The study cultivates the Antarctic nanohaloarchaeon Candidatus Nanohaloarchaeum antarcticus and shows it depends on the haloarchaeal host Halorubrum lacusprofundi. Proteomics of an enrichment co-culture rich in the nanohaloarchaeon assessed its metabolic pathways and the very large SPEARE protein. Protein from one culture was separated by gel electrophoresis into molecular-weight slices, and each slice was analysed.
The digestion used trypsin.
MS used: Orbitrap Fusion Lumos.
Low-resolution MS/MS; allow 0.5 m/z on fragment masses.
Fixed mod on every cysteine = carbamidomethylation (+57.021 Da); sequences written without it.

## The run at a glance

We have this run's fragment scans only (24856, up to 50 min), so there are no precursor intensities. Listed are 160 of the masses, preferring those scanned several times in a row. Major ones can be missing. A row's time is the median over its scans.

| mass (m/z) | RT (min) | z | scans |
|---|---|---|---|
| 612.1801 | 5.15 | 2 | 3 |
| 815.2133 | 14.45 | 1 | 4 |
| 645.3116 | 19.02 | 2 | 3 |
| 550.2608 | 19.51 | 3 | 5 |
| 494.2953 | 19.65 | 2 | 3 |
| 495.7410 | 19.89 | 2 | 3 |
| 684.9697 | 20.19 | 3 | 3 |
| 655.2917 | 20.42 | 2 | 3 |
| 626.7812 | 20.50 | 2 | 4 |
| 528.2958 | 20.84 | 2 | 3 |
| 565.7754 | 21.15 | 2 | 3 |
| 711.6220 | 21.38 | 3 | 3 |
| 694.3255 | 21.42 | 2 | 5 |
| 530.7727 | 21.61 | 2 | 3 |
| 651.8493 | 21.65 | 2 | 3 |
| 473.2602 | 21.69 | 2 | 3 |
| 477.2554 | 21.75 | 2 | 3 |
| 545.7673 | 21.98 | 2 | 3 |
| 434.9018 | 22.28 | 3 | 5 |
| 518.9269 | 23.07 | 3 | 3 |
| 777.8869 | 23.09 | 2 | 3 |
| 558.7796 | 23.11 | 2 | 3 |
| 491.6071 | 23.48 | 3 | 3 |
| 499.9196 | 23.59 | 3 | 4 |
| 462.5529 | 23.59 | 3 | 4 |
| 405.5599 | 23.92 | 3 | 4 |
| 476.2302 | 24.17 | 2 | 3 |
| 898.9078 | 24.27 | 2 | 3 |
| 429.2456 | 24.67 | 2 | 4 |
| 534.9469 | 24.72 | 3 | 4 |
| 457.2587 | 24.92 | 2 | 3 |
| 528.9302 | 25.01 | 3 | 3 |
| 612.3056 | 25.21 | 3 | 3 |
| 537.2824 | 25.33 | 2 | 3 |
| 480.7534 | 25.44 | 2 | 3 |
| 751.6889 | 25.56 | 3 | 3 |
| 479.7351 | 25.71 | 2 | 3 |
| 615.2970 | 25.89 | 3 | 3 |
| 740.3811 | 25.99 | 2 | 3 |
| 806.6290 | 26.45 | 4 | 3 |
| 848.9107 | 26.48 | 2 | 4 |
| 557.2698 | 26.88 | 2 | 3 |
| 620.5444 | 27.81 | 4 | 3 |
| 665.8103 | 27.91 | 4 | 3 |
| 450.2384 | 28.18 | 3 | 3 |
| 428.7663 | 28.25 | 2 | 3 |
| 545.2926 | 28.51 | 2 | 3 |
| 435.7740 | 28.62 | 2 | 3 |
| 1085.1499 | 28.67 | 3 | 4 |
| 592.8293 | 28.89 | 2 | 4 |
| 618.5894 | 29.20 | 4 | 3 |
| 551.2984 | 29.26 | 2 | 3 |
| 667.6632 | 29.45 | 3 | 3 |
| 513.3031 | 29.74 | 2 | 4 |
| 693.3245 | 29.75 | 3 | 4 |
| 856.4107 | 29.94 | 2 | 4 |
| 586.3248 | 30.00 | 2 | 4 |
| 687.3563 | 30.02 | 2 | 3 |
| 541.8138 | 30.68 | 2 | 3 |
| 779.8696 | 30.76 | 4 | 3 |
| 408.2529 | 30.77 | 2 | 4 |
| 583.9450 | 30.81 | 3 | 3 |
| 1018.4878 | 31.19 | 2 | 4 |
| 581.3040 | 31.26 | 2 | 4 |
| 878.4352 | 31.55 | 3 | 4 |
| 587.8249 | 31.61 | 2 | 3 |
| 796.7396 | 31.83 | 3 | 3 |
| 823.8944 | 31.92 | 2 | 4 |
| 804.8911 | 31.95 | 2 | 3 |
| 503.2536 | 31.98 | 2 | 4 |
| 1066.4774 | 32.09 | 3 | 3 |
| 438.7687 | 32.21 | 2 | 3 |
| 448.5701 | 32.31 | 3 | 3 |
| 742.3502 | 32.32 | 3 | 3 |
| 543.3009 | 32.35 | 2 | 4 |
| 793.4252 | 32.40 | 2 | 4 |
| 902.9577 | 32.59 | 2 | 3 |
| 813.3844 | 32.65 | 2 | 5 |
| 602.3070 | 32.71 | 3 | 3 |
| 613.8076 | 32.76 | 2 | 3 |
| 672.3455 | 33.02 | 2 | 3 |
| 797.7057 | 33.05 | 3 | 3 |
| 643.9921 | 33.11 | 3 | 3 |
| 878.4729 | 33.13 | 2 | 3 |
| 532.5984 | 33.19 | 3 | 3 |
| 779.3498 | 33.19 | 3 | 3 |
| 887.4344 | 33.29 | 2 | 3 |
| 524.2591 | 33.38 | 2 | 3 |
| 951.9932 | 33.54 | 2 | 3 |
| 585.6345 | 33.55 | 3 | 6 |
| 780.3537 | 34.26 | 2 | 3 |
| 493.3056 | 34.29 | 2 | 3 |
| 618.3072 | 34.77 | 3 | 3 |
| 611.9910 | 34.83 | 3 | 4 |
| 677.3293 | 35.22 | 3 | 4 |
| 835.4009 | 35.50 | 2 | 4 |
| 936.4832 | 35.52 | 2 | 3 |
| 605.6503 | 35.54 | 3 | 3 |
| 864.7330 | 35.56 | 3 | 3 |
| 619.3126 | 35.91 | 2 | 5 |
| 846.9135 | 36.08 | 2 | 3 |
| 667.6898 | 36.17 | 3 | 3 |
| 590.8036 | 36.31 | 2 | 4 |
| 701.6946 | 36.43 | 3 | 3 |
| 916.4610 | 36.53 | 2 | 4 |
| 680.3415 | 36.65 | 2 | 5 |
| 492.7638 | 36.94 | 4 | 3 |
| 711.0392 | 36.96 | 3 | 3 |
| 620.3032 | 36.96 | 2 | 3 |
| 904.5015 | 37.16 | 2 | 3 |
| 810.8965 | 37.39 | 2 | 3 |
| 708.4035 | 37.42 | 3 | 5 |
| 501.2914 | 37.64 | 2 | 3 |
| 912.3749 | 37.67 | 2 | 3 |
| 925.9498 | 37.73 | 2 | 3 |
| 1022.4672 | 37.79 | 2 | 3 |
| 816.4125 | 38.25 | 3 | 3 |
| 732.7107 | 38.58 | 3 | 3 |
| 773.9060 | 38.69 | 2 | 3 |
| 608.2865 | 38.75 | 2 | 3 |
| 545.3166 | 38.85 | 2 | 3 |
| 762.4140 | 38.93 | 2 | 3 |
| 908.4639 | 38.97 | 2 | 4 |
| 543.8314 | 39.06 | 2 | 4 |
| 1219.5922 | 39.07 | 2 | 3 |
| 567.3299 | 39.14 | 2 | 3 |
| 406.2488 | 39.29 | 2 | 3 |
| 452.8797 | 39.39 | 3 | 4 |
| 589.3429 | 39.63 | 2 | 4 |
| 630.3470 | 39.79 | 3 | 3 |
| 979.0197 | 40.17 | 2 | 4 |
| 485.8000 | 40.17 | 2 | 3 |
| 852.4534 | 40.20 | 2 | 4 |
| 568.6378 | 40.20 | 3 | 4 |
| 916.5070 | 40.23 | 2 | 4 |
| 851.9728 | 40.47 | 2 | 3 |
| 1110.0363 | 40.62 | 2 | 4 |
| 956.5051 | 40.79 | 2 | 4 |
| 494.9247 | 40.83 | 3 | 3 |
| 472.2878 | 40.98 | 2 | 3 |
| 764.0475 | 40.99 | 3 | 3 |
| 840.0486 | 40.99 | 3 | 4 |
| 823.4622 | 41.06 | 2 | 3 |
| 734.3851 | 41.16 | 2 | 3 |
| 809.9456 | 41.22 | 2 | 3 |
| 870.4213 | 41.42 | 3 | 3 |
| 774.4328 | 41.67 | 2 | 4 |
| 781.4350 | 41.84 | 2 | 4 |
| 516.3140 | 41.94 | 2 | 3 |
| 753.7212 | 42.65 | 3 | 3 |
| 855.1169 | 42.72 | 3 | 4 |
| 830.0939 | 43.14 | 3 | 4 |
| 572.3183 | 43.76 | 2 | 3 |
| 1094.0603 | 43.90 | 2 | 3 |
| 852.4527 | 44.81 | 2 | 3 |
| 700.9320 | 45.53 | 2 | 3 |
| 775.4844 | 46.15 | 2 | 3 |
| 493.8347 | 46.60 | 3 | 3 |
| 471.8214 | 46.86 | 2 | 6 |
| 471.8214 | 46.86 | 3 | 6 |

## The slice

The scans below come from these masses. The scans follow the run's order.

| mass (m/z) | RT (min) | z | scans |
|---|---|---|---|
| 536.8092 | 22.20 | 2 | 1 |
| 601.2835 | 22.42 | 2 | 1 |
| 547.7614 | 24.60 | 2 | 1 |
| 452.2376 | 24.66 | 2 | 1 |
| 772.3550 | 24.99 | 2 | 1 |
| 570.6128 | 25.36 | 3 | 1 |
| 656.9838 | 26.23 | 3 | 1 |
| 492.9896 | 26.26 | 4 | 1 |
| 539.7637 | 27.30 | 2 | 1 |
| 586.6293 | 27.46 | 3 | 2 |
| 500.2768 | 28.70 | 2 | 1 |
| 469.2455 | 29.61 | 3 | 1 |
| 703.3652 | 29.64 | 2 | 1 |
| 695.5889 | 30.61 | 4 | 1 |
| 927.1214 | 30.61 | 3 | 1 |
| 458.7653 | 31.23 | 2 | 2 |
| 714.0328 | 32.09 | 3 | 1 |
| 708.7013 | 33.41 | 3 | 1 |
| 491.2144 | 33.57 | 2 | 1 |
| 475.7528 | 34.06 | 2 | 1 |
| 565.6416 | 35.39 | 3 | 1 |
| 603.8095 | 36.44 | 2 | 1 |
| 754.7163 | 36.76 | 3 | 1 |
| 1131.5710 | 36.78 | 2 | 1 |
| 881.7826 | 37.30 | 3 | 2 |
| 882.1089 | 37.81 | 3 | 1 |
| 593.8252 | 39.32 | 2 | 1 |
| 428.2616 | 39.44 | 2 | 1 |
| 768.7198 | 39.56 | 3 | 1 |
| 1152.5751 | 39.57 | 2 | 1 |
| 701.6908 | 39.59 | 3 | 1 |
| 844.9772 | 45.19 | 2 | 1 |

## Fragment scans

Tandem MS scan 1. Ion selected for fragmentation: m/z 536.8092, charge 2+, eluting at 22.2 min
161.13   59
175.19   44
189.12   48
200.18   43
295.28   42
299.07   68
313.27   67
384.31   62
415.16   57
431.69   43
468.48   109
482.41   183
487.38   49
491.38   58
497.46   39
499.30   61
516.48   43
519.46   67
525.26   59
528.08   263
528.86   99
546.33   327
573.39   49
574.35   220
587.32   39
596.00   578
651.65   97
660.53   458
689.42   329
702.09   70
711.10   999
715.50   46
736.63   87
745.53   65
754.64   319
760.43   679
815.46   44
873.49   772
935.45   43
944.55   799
Potential peptides: {"KAIADSAQIR": "99%"}
Marked peaks: y9 = 944.55, y8 = 873.49, y7 = 760.43, y6 = 689.42, parent-H2O++ = 528.08, y5 = 574.35, b5-NH3 = 482.41, b3 = 313.27, b4 = 384.31, b5 = 499.30, y4 = 487.38, y1 = 175.19, b2 = 200.18, b3-H2O = 295.28

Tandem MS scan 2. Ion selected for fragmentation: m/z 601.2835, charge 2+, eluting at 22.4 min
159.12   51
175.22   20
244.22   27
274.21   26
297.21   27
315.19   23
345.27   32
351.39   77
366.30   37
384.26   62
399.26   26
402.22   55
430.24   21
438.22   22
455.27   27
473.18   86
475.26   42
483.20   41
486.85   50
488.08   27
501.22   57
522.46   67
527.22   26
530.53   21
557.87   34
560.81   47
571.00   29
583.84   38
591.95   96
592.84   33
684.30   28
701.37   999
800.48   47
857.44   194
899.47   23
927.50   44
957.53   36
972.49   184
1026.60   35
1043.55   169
Potential peptides: {"SAADGVPEHYR": "99%"}
Marked peaks: y5 = 701.37, y7 = 857.44, y8 = 972.49, y9 = 1043.55, parent-H2O++ = 591.95, a6 = 473.18, y5++ = 351.39, y9++ = 522.46, b5-H2O = 384.26, b6 = 501.22, b5 = 402.22, b2 = 159.12, y8++ = 486.85, y6 = 800.48, y3 = 475.26, b6-H2O = 483.20, y9-NH3 = 1026.60, y10++ = 557.87, b4 = 345.27, y5-NH3 = 684.30, y1 = 175.22

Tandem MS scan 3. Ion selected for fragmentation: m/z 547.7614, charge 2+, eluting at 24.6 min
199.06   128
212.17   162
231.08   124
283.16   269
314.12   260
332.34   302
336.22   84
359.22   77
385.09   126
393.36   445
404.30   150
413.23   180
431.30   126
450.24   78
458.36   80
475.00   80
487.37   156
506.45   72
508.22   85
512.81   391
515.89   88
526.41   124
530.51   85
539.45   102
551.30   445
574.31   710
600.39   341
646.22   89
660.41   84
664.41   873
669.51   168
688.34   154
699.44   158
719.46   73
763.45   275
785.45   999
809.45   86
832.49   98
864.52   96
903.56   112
Potential peptides: {"DDTVIM(ox)ATGR": "99%"}
Marked peaks: y6 = 664.41, y5 = 551.30, b3 = 332.34, y7 = 763.45, b3-H2O = 314.12, b4-H2O = 413.23, y4 = 404.30, b4 = 431.30, b2 = 231.08, b5-H2O = 526.41, y8 = 864.52

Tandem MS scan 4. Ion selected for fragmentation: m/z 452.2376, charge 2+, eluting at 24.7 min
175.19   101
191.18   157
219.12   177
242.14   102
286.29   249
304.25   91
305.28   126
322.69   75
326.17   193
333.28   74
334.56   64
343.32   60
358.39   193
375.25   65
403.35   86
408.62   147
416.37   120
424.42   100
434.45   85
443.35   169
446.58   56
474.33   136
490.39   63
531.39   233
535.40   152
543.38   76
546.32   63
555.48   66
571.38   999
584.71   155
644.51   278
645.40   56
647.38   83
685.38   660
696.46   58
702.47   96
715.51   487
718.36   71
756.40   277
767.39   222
Potential peptides: {"FANPAVER": "99%"}
Marked peaks: y5 = 571.38, y6 = 685.38, y7 = 756.40, y5++ or y2-H2O = 286.29, b2 = 219.12, parent-H2O++ = 443.35, a2 = 191.18, y4 = 474.33, a3 = 305.28, y1 = 175.19, y2 = 304.25, y3 = 403.35, b3 = 333.28, y6++ = 343.32

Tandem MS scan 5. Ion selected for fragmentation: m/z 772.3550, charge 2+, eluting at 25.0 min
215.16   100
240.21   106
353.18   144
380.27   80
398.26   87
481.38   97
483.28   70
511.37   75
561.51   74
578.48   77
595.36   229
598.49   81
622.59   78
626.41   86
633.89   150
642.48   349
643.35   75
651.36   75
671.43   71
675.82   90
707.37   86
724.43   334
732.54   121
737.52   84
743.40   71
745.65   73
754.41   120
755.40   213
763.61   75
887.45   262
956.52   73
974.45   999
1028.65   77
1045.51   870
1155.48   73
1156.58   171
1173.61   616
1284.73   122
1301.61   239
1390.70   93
Potential peptides: {"EIQQASYEYQER": "99%"}
Marked peaks: y7 = 974.45, y8 = 1045.51, y9 = 1173.61, y10-H2O++ = 642.48, y5 = 724.43, y6 = 887.45, y10 = 1301.61, y4 = 595.36, y9-NH3 = 1156.58, b3-H2O = 353.18, a2 = 215.16, b4-H2O = 481.38, y5-NH3 = 707.37, parent-H2O++ = 763.61, y10++ = 651.36, y9-H2O = 1155.48, y7-H2O = 956.52

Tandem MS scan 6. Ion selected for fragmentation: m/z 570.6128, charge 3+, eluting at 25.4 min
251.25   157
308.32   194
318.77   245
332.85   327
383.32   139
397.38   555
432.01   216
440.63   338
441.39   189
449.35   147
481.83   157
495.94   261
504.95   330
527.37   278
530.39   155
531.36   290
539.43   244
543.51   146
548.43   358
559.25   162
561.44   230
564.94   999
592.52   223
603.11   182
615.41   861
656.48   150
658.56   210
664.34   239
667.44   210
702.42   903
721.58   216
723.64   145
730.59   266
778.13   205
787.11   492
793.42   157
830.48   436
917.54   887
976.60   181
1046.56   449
Potential peptides: {"HLEFHESQSPETIR": "99%"}
Marked peaks: parent-H2O+++ = 564.94, y6 = 702.42, y8 = 917.54, y5 = 615.41, b6++ = 397.38, y13++ = 787.11, y9 = 1046.56, y7 = 830.48, b9++ = 548.43, b7++ = 440.63, b8++ = 504.95, b5++ = 332.85, b4 = 527.37, y12++ = 730.59, b8-H2O++ = 495.94, b9-H2O++ = 539.43, b5 = 664.34, y10++ = 592.52, y12-H2O++ = 721.58, y13-H2O++ = 778.13, y5++ = 308.32, b2 = 251.25, b6 = 793.42

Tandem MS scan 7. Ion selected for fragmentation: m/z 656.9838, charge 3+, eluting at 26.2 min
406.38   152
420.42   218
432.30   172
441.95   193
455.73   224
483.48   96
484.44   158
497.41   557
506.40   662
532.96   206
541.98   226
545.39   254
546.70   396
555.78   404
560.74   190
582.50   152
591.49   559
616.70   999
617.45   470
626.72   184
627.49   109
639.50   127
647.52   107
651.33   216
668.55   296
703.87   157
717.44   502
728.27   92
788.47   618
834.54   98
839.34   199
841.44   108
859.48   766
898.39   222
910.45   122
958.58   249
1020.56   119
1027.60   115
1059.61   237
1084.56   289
Potential peptides: {"GEDDREHATVAATALAADR": "99%"}
Marked peaks: y9 = 859.48, b9++ = 506.40, y8 = 788.47, b11++ = 591.49, b9-H2O++ = 497.41, y7 = 717.44, b10++ = 555.78, b13-H2O++ = 668.55, y5 = 545.39, y10 = 958.58, y11 = 1059.61, b8++ = 455.73, b7++ = 420.42, parent-H2O+++ = 651.33, b7 = 839.34, b12++ = 626.72, y4 = 432.30, b14-H2O++ = 703.87, b11-H2O++ = 582.50, b8 = 910.45, y16++ = 834.54

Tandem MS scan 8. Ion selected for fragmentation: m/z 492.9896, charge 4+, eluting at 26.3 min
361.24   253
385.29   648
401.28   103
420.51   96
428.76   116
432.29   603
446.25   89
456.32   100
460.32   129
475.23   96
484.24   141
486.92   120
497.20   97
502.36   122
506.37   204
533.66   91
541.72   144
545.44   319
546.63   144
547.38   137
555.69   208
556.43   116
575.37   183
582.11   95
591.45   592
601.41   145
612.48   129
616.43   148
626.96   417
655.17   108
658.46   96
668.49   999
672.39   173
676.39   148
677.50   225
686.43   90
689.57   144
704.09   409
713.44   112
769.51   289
The same neutral mass as scan 7, at another charge and at about the same time. Recurring here: scan 7's b9++, b11++, b12++, y4 and y5.
Potential peptides: {"GEDDREHATVAATALAADR": "99%"}
Marked peaks: b13-H2O++ = 668.49, y4 = 432.29, b11++ = 591.45, b12++ = 626.96, b14-H2O++ = 704.09, y5 = 545.44, b15++ = 769.51, y3 = 361.24, b13++ = 677.50, b9++ = 506.37, y6 = 616.43, y5 isotope = 546.63

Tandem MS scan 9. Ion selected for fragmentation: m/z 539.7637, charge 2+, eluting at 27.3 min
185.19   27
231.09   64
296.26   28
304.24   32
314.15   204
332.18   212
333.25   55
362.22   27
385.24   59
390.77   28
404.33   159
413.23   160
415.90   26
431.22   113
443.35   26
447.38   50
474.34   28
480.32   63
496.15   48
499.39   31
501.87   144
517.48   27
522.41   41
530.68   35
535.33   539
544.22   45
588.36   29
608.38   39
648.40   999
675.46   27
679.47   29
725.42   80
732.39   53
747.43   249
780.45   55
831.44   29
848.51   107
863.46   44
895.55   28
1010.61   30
Relative to scan 3, the neutral mass is about 16.00 Da lighter. Shared peaks include scan 3's b2, b3, b4 and y4. Moved by the same mass: that scan's y5 to 535.33, y6 to 648.40, y7 to 747.43, y8 to 848.51.
Potential peptides: {"DDTVIMATGR": "99%"}
Marked peaks: y6 = 648.40, y5 = 535.33, y7 = 747.43, b3 = 332.18, b3-H2O = 314.15, b4-H2O = 413.23, y4 = 404.33, b4 = 431.22, y8 = 848.51, b2 = 231.09, y3 = 333.25, b5 = 544.22, a3 = 304.24, y8-NH3 = 831.44, b6 = 675.46

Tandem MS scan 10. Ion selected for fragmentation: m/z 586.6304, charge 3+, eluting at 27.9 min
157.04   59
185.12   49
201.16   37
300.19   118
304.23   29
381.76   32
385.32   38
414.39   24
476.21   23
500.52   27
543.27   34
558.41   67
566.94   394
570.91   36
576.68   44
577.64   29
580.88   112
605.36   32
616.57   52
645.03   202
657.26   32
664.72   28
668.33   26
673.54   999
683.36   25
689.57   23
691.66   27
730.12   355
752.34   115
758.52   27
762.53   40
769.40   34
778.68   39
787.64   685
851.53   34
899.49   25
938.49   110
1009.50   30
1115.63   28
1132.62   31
Potential peptides: {"ALDIGGVPTGDESGASRR": "90%"}
Marked peaks: y14++ = 673.54, y16++ = 787.64, y11++ = 566.94, y15++ = 730.12, y13++ = 645.03, b3 = 300.19, parent-H2O+++ = 580.88, y12++ = 616.57, b2 = 185.12, y7 = 762.53, a4 = 385.32, y7++ = 381.76, y11 = 1132.62

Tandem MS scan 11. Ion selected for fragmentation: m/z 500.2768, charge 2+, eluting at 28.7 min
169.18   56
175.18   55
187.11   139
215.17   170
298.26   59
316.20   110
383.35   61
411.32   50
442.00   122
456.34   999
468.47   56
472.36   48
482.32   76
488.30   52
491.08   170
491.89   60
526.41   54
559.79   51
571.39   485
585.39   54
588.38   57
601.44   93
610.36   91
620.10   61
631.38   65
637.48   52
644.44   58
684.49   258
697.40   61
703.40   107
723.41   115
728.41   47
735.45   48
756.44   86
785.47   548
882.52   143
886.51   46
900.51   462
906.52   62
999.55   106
Potential peptides: {"VDTLDPALR": "90%"}
Marked peaks: y4 = 456.34, y7 = 785.47, y5 = 571.39, y8 = 900.51, y6 = 684.49, parent-H2O++ = 491.08, b2 = 215.17, y8-H2O = 882.52, a2 = 187.11, y8-H2O++ = 442.00, b3 = 316.20, b3-H2O = 298.26, y1 = 175.18, b5-H2O = 526.41, b4-H2O = 411.32

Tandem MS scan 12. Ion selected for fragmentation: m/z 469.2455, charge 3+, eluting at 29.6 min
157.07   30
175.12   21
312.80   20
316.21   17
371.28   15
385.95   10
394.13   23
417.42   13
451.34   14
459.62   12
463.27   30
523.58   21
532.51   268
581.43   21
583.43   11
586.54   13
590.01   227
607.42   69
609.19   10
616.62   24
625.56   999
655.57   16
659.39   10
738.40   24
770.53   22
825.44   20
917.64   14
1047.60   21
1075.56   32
Potential peptides: {"GVADEFYPRPVR": "99%"}
Marked peaks: y10++ = 625.56, y8++ = 532.51, y9++ = 590.01, parent-H2O+++ = 463.27, y6++ = 394.13, y6-NH3 = 770.53, y1 = 175.12, y5++ = 312.80

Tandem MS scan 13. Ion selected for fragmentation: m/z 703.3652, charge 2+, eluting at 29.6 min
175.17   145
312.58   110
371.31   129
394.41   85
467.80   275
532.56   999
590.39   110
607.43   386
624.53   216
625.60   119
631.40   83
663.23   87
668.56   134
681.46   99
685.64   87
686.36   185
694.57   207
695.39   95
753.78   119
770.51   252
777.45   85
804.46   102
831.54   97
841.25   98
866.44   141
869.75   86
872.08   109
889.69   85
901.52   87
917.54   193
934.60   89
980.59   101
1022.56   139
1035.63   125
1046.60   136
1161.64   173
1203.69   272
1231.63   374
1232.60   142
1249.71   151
Same neutral mass as scan 12, in a different charge state and at about the same time. Recurring here: scan 12's y1, y6++ and y8++.
Potential peptides: {"GVADEFYPRPVR": "99%"}
Marked peaks: y8++ = 532.56, y5-NH3 or b11-H2O++ = 607.43, b11 = 1231.63, y7++ = 467.80, a11 = 1203.69, y6-NH3 = 770.51, y5 = 624.53, parent-H2O++ = 694.57, y7-NH3 = 917.54, y9-NH3 = 1161.64, y10 = 1249.71, y1 = 175.17, b11 isotope = 1232.60, y8-NH3 = 1046.60, y3 = 371.31, b9 = 1035.63, y7 = 934.60, y6++ = 394.41

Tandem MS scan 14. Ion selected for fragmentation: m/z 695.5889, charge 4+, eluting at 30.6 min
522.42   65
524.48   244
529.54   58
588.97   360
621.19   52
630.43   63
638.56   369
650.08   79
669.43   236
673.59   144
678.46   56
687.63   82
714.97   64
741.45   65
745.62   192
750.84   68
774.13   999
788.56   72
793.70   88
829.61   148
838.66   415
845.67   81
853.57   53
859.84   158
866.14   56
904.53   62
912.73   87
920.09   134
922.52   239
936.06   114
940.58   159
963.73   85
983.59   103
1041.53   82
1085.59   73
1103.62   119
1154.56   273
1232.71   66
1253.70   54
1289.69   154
Potential peptides: {"LTVHAFPSSYEGVDVEGGSGTEIRDR picked at isotope +1": "90%"}
Marked peaks: y15++ = 774.13, y16++ = 838.66, y12++ = 638.56, y11++ = 588.97, y10++ = 524.48, b9-H2O = 922.52, b6 = 669.43, y14++ = 745.62, b9 = 940.58, b12 = 1289.69, y16-H2O++ or y7-NH3 = 829.61, y17++ = 920.09, b10 = 1103.62, y18++ = 963.73, b10-H2O = 1085.59, b11 = 1232.71, b5 = 522.42, b8 = 853.57

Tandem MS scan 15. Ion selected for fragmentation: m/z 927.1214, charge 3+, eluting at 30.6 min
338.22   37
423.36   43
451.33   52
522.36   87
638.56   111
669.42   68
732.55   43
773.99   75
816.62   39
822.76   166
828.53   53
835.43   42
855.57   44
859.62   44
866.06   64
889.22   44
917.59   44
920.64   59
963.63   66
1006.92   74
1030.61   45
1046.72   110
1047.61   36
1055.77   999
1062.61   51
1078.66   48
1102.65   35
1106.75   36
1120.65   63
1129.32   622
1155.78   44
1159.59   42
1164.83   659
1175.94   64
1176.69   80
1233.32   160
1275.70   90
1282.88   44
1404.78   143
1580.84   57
Potential peptides: {"LTVHAFPSSYEGVDVEGGSGTEIRDR picked at isotope +1": "90%"}
Marked peaks: y20++ = 1055.77, y22++ = 1164.83, y21++ = 1129.32, y23+++ = 822.76, y23++ = 1233.32, y12++ = 638.56, y12 = 1275.70, b5 = 522.36, y11 = 1176.69, y15++ = 773.99, y19++ = 1006.92, b6 = 669.42, y18++ = 963.63, y7-H2O = 828.53, b4 = 451.33, y10-NH3 = 1030.61, y22-H2O++ = 1155.78, y25+++ = 889.22, y24+++ = 855.57, y24++ = 1282.88, a4 = 423.36, y11-NH3 = 1159.59, b8-H2O = 835.43

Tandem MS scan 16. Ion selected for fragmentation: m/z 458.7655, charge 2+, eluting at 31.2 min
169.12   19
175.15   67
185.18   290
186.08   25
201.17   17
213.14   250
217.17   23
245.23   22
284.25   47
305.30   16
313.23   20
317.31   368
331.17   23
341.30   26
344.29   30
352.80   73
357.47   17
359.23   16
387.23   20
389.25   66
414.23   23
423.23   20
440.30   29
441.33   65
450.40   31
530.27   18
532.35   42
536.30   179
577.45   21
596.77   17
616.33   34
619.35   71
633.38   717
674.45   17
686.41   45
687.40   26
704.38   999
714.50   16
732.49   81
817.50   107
Potential peptides: {"VIAPFVDR": "99%"}
Marked peaks: y6 = 704.38, y5 = 633.38, y5++ = 317.31, a2 = 185.18, b2 = 213.14, y4 = 536.30, y7 = 817.50, y6++ = 352.80, y1 = 175.15, y3 = 389.25, b3 = 284.25, y6-H2O = 686.41, y5-NH3 = 616.33

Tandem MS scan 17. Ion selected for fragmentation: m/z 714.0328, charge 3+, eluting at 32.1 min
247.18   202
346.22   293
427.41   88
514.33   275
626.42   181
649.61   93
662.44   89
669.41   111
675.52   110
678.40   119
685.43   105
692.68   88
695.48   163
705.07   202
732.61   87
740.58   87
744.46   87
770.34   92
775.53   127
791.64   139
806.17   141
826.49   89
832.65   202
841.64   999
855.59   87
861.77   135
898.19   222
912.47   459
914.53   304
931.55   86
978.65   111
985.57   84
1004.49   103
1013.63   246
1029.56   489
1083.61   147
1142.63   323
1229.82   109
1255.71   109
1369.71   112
Potential peptides: {"VM(ox)VIPSQNLETPHFEVQR": "99%"}
Marked peaks: y14++ = 841.64, y7 = 912.47, y9 = 1142.63, b3 = 346.22, y4-NH3 = 514.33, y8 = 1013.63, y15++ = 898.19, y14-H2O++ = 832.65, b2 = 247.18, y5 = 678.40, y11 = 1369.71, y10 = 1255.71, y11++ = 685.43, y12-H2O++ = 740.58

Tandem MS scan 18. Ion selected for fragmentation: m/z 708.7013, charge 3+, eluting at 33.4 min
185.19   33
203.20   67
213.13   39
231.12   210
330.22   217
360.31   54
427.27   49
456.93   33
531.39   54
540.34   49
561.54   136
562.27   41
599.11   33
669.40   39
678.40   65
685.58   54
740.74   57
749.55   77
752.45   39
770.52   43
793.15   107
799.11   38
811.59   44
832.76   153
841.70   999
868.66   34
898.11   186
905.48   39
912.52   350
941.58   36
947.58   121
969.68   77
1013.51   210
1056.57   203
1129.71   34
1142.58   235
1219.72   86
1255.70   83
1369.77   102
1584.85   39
Compared with scan 17, the neutral mass is about 15.99 Da lighter. Shared peaks include that scan's y7, y8, y9, y10, y11, y11++, y14++ and y15++. Moved by the same mass: that scan's b2 to 231.12, b3 to 330.22.
Potential peptides: {"VMVIPSQNLETPHFEVQR": "99%"}
Marked peaks: y14++ = 841.70, y7 = 912.52, y9 = 1142.58, b3 = 330.22, b2 = 231.12, y8 = 1013.51, y15++ = 898.11, y14-H2O++ or y14-NH3++ = 832.76, y14+++ = 561.54, y16++ = 947.58, y13++ = 793.15, y11 = 1369.77, y10 = 1255.70, y12++ = 749.55, a2 = 203.20, y5 = 678.40, y11++ = 685.58, y4 = 531.39, b5 = 540.34, y13 = 1584.85, b2-H2O = 213.13, y7++ = 456.93, y15+++ = 599.11

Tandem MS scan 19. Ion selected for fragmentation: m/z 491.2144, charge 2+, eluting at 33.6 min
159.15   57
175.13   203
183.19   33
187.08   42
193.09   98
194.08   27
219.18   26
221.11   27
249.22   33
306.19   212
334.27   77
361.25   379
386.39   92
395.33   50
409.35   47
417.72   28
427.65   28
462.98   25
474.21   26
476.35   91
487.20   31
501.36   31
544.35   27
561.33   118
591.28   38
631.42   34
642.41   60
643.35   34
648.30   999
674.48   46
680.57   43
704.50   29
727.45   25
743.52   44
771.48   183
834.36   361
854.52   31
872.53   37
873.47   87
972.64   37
Potential peptides: {"FWGDDWR": "99%"}
Marked peaks: y5 = 648.30, y2 = 361.25, y6 = 834.36, a2 = 306.19, y1 = 175.13, y3 = 476.35, b2 = 334.27, imm(W) = 159.15, y4 = 591.28, y6++ = 417.72

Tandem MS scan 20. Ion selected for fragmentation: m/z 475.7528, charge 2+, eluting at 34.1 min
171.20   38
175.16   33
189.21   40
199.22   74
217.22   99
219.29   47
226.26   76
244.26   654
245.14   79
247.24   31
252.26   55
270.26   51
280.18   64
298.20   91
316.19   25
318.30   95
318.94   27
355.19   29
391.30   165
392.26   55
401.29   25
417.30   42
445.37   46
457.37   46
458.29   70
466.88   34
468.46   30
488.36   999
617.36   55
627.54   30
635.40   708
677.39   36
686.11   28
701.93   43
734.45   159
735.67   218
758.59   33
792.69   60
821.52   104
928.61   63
Potential peptides: {"ESVFPFPK": "99%"}
Marked peaks: y4 = 488.36, y5 = 635.40, y2 = 244.26, y3 = 391.30, y6 = 734.45, y7 = 821.52, b2 = 217.22, y5++ = 318.30, b3-H2O = 298.20, y2-H2O = 226.26, b2-H2O = 199.22, y5-H2O = 617.36, y3 isotope = 392.26, b4-H2O = 445.37, a2 = 189.21, parent-H2O++ = 466.88, b3 = 316.19

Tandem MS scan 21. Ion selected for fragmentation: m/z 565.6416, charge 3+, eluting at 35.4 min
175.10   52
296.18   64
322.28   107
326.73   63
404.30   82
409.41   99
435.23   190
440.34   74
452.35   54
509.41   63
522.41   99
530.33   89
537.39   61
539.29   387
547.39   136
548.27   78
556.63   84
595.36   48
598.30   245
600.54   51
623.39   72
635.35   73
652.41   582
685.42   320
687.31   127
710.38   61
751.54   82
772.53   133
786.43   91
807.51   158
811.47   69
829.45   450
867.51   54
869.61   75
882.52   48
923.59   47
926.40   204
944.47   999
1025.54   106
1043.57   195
Potential peptides: {"DKPVVLVDGSSYLFR": "99%"}
Marked peaks: y8 = 944.47, b6 = 652.41, y7 = 829.45, b5 = 539.29, y5 = 685.42, y4 = 598.30, y9 = 1043.57, y3 = 435.23, y6 = 772.53, b13++ = 687.31, y2 = 322.28, y9-H2O = 1025.54, y9++ = 522.41, b7 = 751.54, b4 = 440.34, b6-NH3 = 635.35, y7-H2O = 811.47, b6++ = 326.73, y1 = 175.10, b9 = 923.59

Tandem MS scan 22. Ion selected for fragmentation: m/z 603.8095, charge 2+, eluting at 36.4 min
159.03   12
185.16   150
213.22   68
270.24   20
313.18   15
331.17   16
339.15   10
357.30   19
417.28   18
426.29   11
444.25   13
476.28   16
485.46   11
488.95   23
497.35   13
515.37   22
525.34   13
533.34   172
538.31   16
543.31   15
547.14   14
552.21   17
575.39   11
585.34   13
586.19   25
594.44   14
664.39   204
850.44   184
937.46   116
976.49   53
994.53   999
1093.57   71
Potential peptides: {"LVGSWMGGMLR": "99%"}
Marked peaks: y9 = 994.53, y6 = 664.39, y7 = 850.44, y5 = 533.34, a2 = 185.16, y8 = 937.46, y10 = 1093.57, b2 = 213.22, y9-H2O = 976.49, y9-H2O++ = 488.95, b4 = 357.30, y4 = 476.28, b5 = 543.31, b5-H2O = 525.34

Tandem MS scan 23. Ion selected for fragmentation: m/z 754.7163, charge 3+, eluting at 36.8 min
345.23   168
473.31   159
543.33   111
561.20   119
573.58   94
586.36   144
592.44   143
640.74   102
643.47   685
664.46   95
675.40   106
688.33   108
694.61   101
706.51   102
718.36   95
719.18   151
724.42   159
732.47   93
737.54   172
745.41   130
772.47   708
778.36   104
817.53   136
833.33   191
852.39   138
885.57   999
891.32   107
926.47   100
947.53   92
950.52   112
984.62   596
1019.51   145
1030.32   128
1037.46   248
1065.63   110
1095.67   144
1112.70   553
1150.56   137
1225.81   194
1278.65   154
Potential peptides: {"SEQSEYGAGQIQVLEGLQAVR": "99%"}
Marked peaks: y8 = 885.57, y7 = 772.47, y6 = 643.47, y9 = 984.62, y10 = 1112.70, b10 = 1037.46, y11 = 1225.81, y3 or b3 = 345.23, b6 = 724.42, y4 = 473.31, b12 = 1278.65, y5 = 586.36, y10-NH3 = 1095.67, b8 = 852.39, b11 = 1150.56, b5 = 561.20, b18-H2O++ or y18-H2O++ = 950.52, b5-H2O = 543.33, b9-H2O = 891.32, y14-H2O++ = 732.47

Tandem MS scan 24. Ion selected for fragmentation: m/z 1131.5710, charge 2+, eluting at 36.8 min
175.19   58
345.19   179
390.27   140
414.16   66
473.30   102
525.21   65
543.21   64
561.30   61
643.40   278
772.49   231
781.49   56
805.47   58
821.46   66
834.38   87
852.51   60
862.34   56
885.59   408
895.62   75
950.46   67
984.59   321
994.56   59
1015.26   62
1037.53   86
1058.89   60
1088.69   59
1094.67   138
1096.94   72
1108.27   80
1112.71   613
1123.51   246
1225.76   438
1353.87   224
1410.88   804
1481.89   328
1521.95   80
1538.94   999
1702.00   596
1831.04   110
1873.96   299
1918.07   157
Same neutral mass as scan 23, at another charge and at about the same time. The peaks in common include scan 23's b10, y4, y6, y7, y8, y9, y10 and y11.
Potential peptides: {"SEQSEYGAGQIQVLEGLQAVR": "99%"}
Marked peaks: y15 = 1538.94, y13 = 1410.88, y10 = 1112.71, y16 = 1702.00, y11 = 1225.76, y8 = 885.59, y14 = 1481.89, y9 = 984.59, y6 = 643.40, parent-NH3++ = 1123.51, y7 = 772.49, y12 = 1353.87, b3 or y3 = 345.19, y18 = 1918.07, y10-H2O = 1094.67, y17 = 1831.04, y4 = 473.30, b8-H2O = 834.38, b10 = 1037.53, y15-NH3 = 1521.95, b4-H2O = 414.16, b5-H2O = 543.21, b5 = 561.30, b8 = 852.51, y1 = 175.19, b7 = 781.49

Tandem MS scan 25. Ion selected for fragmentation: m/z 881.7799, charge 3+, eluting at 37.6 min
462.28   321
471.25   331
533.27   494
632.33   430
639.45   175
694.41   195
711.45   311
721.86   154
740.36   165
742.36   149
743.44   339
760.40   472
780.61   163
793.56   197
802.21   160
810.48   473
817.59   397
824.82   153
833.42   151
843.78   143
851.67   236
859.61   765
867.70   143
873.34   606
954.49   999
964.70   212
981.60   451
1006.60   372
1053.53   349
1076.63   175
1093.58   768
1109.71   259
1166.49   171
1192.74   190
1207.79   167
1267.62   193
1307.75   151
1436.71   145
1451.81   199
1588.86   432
Potential peptides: {"VAALLDQVGNPEEDVSFVQVAGSNGK": "99%"}
Marked peaks: y11 = 1093.58, y9 = 859.61, y6 = 533.27, b8 = 810.48, y8 = 760.40, b10 = 981.60, y7 = 632.33, y10 = 1006.60, y8-NH3 = 743.44, y5 = 462.28, b7 = 711.45, b14 = 1451.81, b8-NH3 = 793.56, b7-NH3 = 694.41, y12 = 1192.74, y11-NH3 = 1076.63, b12 = 1207.79, y13 = 1307.75, y8-H2O = 742.36, y14 = 1436.71

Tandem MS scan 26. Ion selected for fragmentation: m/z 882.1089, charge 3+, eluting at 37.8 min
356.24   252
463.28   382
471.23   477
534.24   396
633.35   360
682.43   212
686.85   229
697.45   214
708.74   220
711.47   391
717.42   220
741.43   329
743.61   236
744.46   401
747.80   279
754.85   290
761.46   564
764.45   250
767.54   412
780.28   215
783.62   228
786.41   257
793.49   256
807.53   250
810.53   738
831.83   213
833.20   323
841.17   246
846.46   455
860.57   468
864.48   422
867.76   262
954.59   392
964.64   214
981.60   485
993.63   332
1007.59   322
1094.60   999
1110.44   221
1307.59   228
Relative to scan 25, this peptide measures about 0.99 Da heavier. Shared peaks include scan 25's b7, b8 and b10.
Potential peptides: {"VAALLDQVGNPEEDVSFVQVAGSN(deam)GK": "85%"}
Marked peaks: y11 = 1094.60, b8 = 810.53, y8 = 761.46, b10 = 981.60, y9 = 860.57, y6 = 534.24, b7 = 711.47, y5 = 463.28, y7 = 633.35, y10 = 1007.59, b8-NH3 = 793.49, b7++ = 356.24, b14-H2O++ = 717.42, b10-NH3 = 964.64

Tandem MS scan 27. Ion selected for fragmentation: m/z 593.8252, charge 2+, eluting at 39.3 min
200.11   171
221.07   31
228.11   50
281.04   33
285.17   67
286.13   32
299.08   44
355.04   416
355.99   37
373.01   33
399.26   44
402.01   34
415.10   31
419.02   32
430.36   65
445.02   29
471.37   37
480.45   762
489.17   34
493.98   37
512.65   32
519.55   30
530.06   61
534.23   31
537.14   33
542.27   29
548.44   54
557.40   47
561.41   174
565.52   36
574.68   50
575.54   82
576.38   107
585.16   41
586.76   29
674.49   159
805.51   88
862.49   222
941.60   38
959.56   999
Potential peptides: {"NLPGMLMAAIR": "99%"}
Marked peaks: y9 = 959.56, y9++ = 480.45, y8 = 862.49, y5 = 561.41, a2 = 200.11, y6 = 674.49, y7 = 805.51, y4 = 430.36, b2 = 228.11, y9-H2O = 941.60

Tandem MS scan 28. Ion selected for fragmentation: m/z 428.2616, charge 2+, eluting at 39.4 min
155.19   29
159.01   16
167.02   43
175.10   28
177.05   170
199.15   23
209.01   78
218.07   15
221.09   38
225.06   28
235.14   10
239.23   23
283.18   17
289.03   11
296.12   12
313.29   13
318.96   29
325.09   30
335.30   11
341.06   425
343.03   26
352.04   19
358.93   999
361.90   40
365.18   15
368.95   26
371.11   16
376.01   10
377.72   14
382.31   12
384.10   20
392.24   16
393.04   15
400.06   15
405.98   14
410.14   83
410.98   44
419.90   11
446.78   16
Potential peptides: {"(ac)-GKLRPSR": "40%"}
Marked peaks: y3 = 358.93, b3 = 341.06, y1 = 175.10

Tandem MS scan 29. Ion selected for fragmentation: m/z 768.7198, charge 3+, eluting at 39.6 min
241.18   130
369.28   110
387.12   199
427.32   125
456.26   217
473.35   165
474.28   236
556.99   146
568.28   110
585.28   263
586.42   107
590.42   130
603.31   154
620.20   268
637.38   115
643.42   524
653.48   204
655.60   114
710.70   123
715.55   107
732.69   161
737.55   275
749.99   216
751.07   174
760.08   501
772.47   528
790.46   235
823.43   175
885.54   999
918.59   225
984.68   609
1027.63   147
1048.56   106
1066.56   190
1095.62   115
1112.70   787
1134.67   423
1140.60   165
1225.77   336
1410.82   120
Compared with scan 24, the neutral mass is about 42.01 Da heavier. Recurring here: that scan's y4, y6, y7, y8, y9, y10, y11 and y13. Moved by the same mass: that scan's b5 to 603.31, b7 to 823.43.
Potential peptides: {"(ac)-SEQSEYGAGQIQVLEGLQAVR": "99%"}
Marked peaks: y8 = 885.54, y10 = 1112.70, y9 = 984.68, y7 = 772.47, y6 = 643.42, y11 = 1225.77, b5-H2O = 585.28, b4 = 474.28, b4-H2O or y4-NH3 = 456.26, b3 = 387.12, b7 = 823.43, y4 = 473.35, y14-H2O++ = 732.69, b5 = 603.31, y10++ = 556.99, b2-H2O = 241.18, b13++ = 710.70, y13 = 1410.82, y10-NH3 = 1095.62, b3-H2O = 369.28, y5 = 586.42

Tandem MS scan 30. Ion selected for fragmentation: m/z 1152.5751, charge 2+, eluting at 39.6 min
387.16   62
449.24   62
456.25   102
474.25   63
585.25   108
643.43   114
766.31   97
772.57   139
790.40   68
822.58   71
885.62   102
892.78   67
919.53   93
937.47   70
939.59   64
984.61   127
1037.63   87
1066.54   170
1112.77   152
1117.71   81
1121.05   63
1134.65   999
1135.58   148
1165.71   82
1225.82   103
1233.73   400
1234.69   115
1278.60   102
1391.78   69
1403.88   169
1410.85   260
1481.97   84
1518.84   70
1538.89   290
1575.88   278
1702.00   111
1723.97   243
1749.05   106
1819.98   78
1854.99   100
Same neutral mass as scan 29, in a different charge state and at about the same time. The peaks in common include scan 29's b4, y6, y7, y8, y9, y10, y11 and y13.
Potential peptides: {"(ac)-SEQSEYGAGQIQVLEGLQAVR": "99%"}
Marked peaks: y15 = 1538.89, y13 = 1410.85, y10 = 1112.77, y7 = 772.57, y9 = 984.61, y6 = 643.43, y16 = 1702.00, b5-H2O = 585.25, y11 = 1225.82, y8 = 885.62, b4-H2O = 456.25, b6 = 766.31, y14 = 1481.97, a13 = 1391.78, b4 = 474.25, b3 = 387.16

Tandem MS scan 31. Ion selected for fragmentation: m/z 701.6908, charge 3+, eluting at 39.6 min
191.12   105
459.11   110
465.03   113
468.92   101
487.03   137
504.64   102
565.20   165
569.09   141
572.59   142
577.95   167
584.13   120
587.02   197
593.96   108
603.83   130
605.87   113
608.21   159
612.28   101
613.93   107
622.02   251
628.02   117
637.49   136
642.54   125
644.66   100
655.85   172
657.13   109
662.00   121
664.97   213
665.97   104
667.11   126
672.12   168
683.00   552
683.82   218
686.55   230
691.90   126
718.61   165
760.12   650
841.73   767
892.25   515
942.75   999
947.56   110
Potential peptides: {"AFTTYFELINLAEERER picked at isotope +1": "99%"}
Marked peaks: y15++ = 942.75, y13++ = 841.73, y12++ = 760.12, y14++ = 892.25, y10++ = 622.02, y11++ = 686.55, y9++ = 565.20, b5 = 584.13, a2 = 191.12

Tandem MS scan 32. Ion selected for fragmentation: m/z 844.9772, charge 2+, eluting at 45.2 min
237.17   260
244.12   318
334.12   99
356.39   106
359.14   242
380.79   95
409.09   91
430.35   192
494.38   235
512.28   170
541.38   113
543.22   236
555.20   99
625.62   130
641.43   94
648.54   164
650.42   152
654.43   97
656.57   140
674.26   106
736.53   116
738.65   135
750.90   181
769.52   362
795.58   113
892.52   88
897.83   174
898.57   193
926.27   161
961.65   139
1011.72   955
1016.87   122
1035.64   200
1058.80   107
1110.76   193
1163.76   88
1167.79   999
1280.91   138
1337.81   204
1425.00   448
Potential peptides: {"YTSGLGVLELLLADPK": "99%"}
Marked peaks: y11 = 1167.79, y9 = 1011.72, y14 = 1425.00, y7 = 769.52, y2 = 244.12, a2 = 237.17, y3 = 359.14, a5 = 494.38, y13 = 1337.81, y8 = 898.57, y10 = 1110.76, y4 = 430.35, a7 = 650.42, y6 = 656.57, y12 = 1280.91, b3-H2O = 334.12, a9 = 892.52

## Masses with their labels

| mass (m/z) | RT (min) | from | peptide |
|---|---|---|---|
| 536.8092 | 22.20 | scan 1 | KAIADSAQIR |
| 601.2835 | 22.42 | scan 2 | SAADGVPEHYR |
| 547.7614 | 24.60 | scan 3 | DDTVIM(ox)ATGR |
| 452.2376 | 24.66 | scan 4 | FANPAVER |
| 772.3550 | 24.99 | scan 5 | EIQQASYEYQER |
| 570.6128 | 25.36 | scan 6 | HLEFHESQSPETIR |
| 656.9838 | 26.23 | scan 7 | GEDDREHATVAATALAADR |
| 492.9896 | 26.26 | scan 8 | GEDDREHATVAATALAADR |
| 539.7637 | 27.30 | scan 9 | DDTVIMATGR |
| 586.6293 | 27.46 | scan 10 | ALDIGGVPTGDESGASRR |
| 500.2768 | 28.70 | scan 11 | VDTLDPALR |
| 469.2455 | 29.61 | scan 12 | GVADEFYPRPVR |
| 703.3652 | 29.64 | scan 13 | GVADEFYPRPVR |
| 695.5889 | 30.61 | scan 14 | LTVHAFPSSYEGVDVEGGSGTEIRDR picked at isotope +1 |
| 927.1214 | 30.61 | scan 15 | LTVHAFPSSYEGVDVEGGSGTEIRDR picked at isotope +1 |
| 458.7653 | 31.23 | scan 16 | VIAPFVDR |
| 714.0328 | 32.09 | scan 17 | VM(ox)VIPSQNLETPHFEVQR |
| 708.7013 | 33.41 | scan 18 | VMVIPSQNLETPHFEVQR |
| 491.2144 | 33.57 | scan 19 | FWGDDWR |
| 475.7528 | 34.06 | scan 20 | ESVFPFPK |
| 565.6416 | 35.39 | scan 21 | DKPVVLVDGSSYLFR |
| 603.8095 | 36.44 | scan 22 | LVGSWMGGMLR |
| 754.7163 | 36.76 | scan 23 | SEQSEYGAGQIQVLEGLQAVR |
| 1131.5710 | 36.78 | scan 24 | SEQSEYGAGQIQVLEGLQAVR |
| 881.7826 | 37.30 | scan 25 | VAALLDQVGNPEEDVSFVQVAGSNGK |
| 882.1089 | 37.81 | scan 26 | VAALLDQVGNPEEDVSFVQVAGSN(deam)GK |
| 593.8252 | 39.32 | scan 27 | NLPGMLMAAIR |
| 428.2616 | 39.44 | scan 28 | (ac)-GKLRPSR (only a guess) |
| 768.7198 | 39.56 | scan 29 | (ac)-SEQSEYGAGQIQVLEGLQAVR |
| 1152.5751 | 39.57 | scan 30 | (ac)-SEQSEYGAGQIQVLEGLQAVR |
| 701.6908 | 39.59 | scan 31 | AFTTYFELINLAEERER picked at isotope +1 |
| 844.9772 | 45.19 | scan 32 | YTSGLGVLELLLADPK |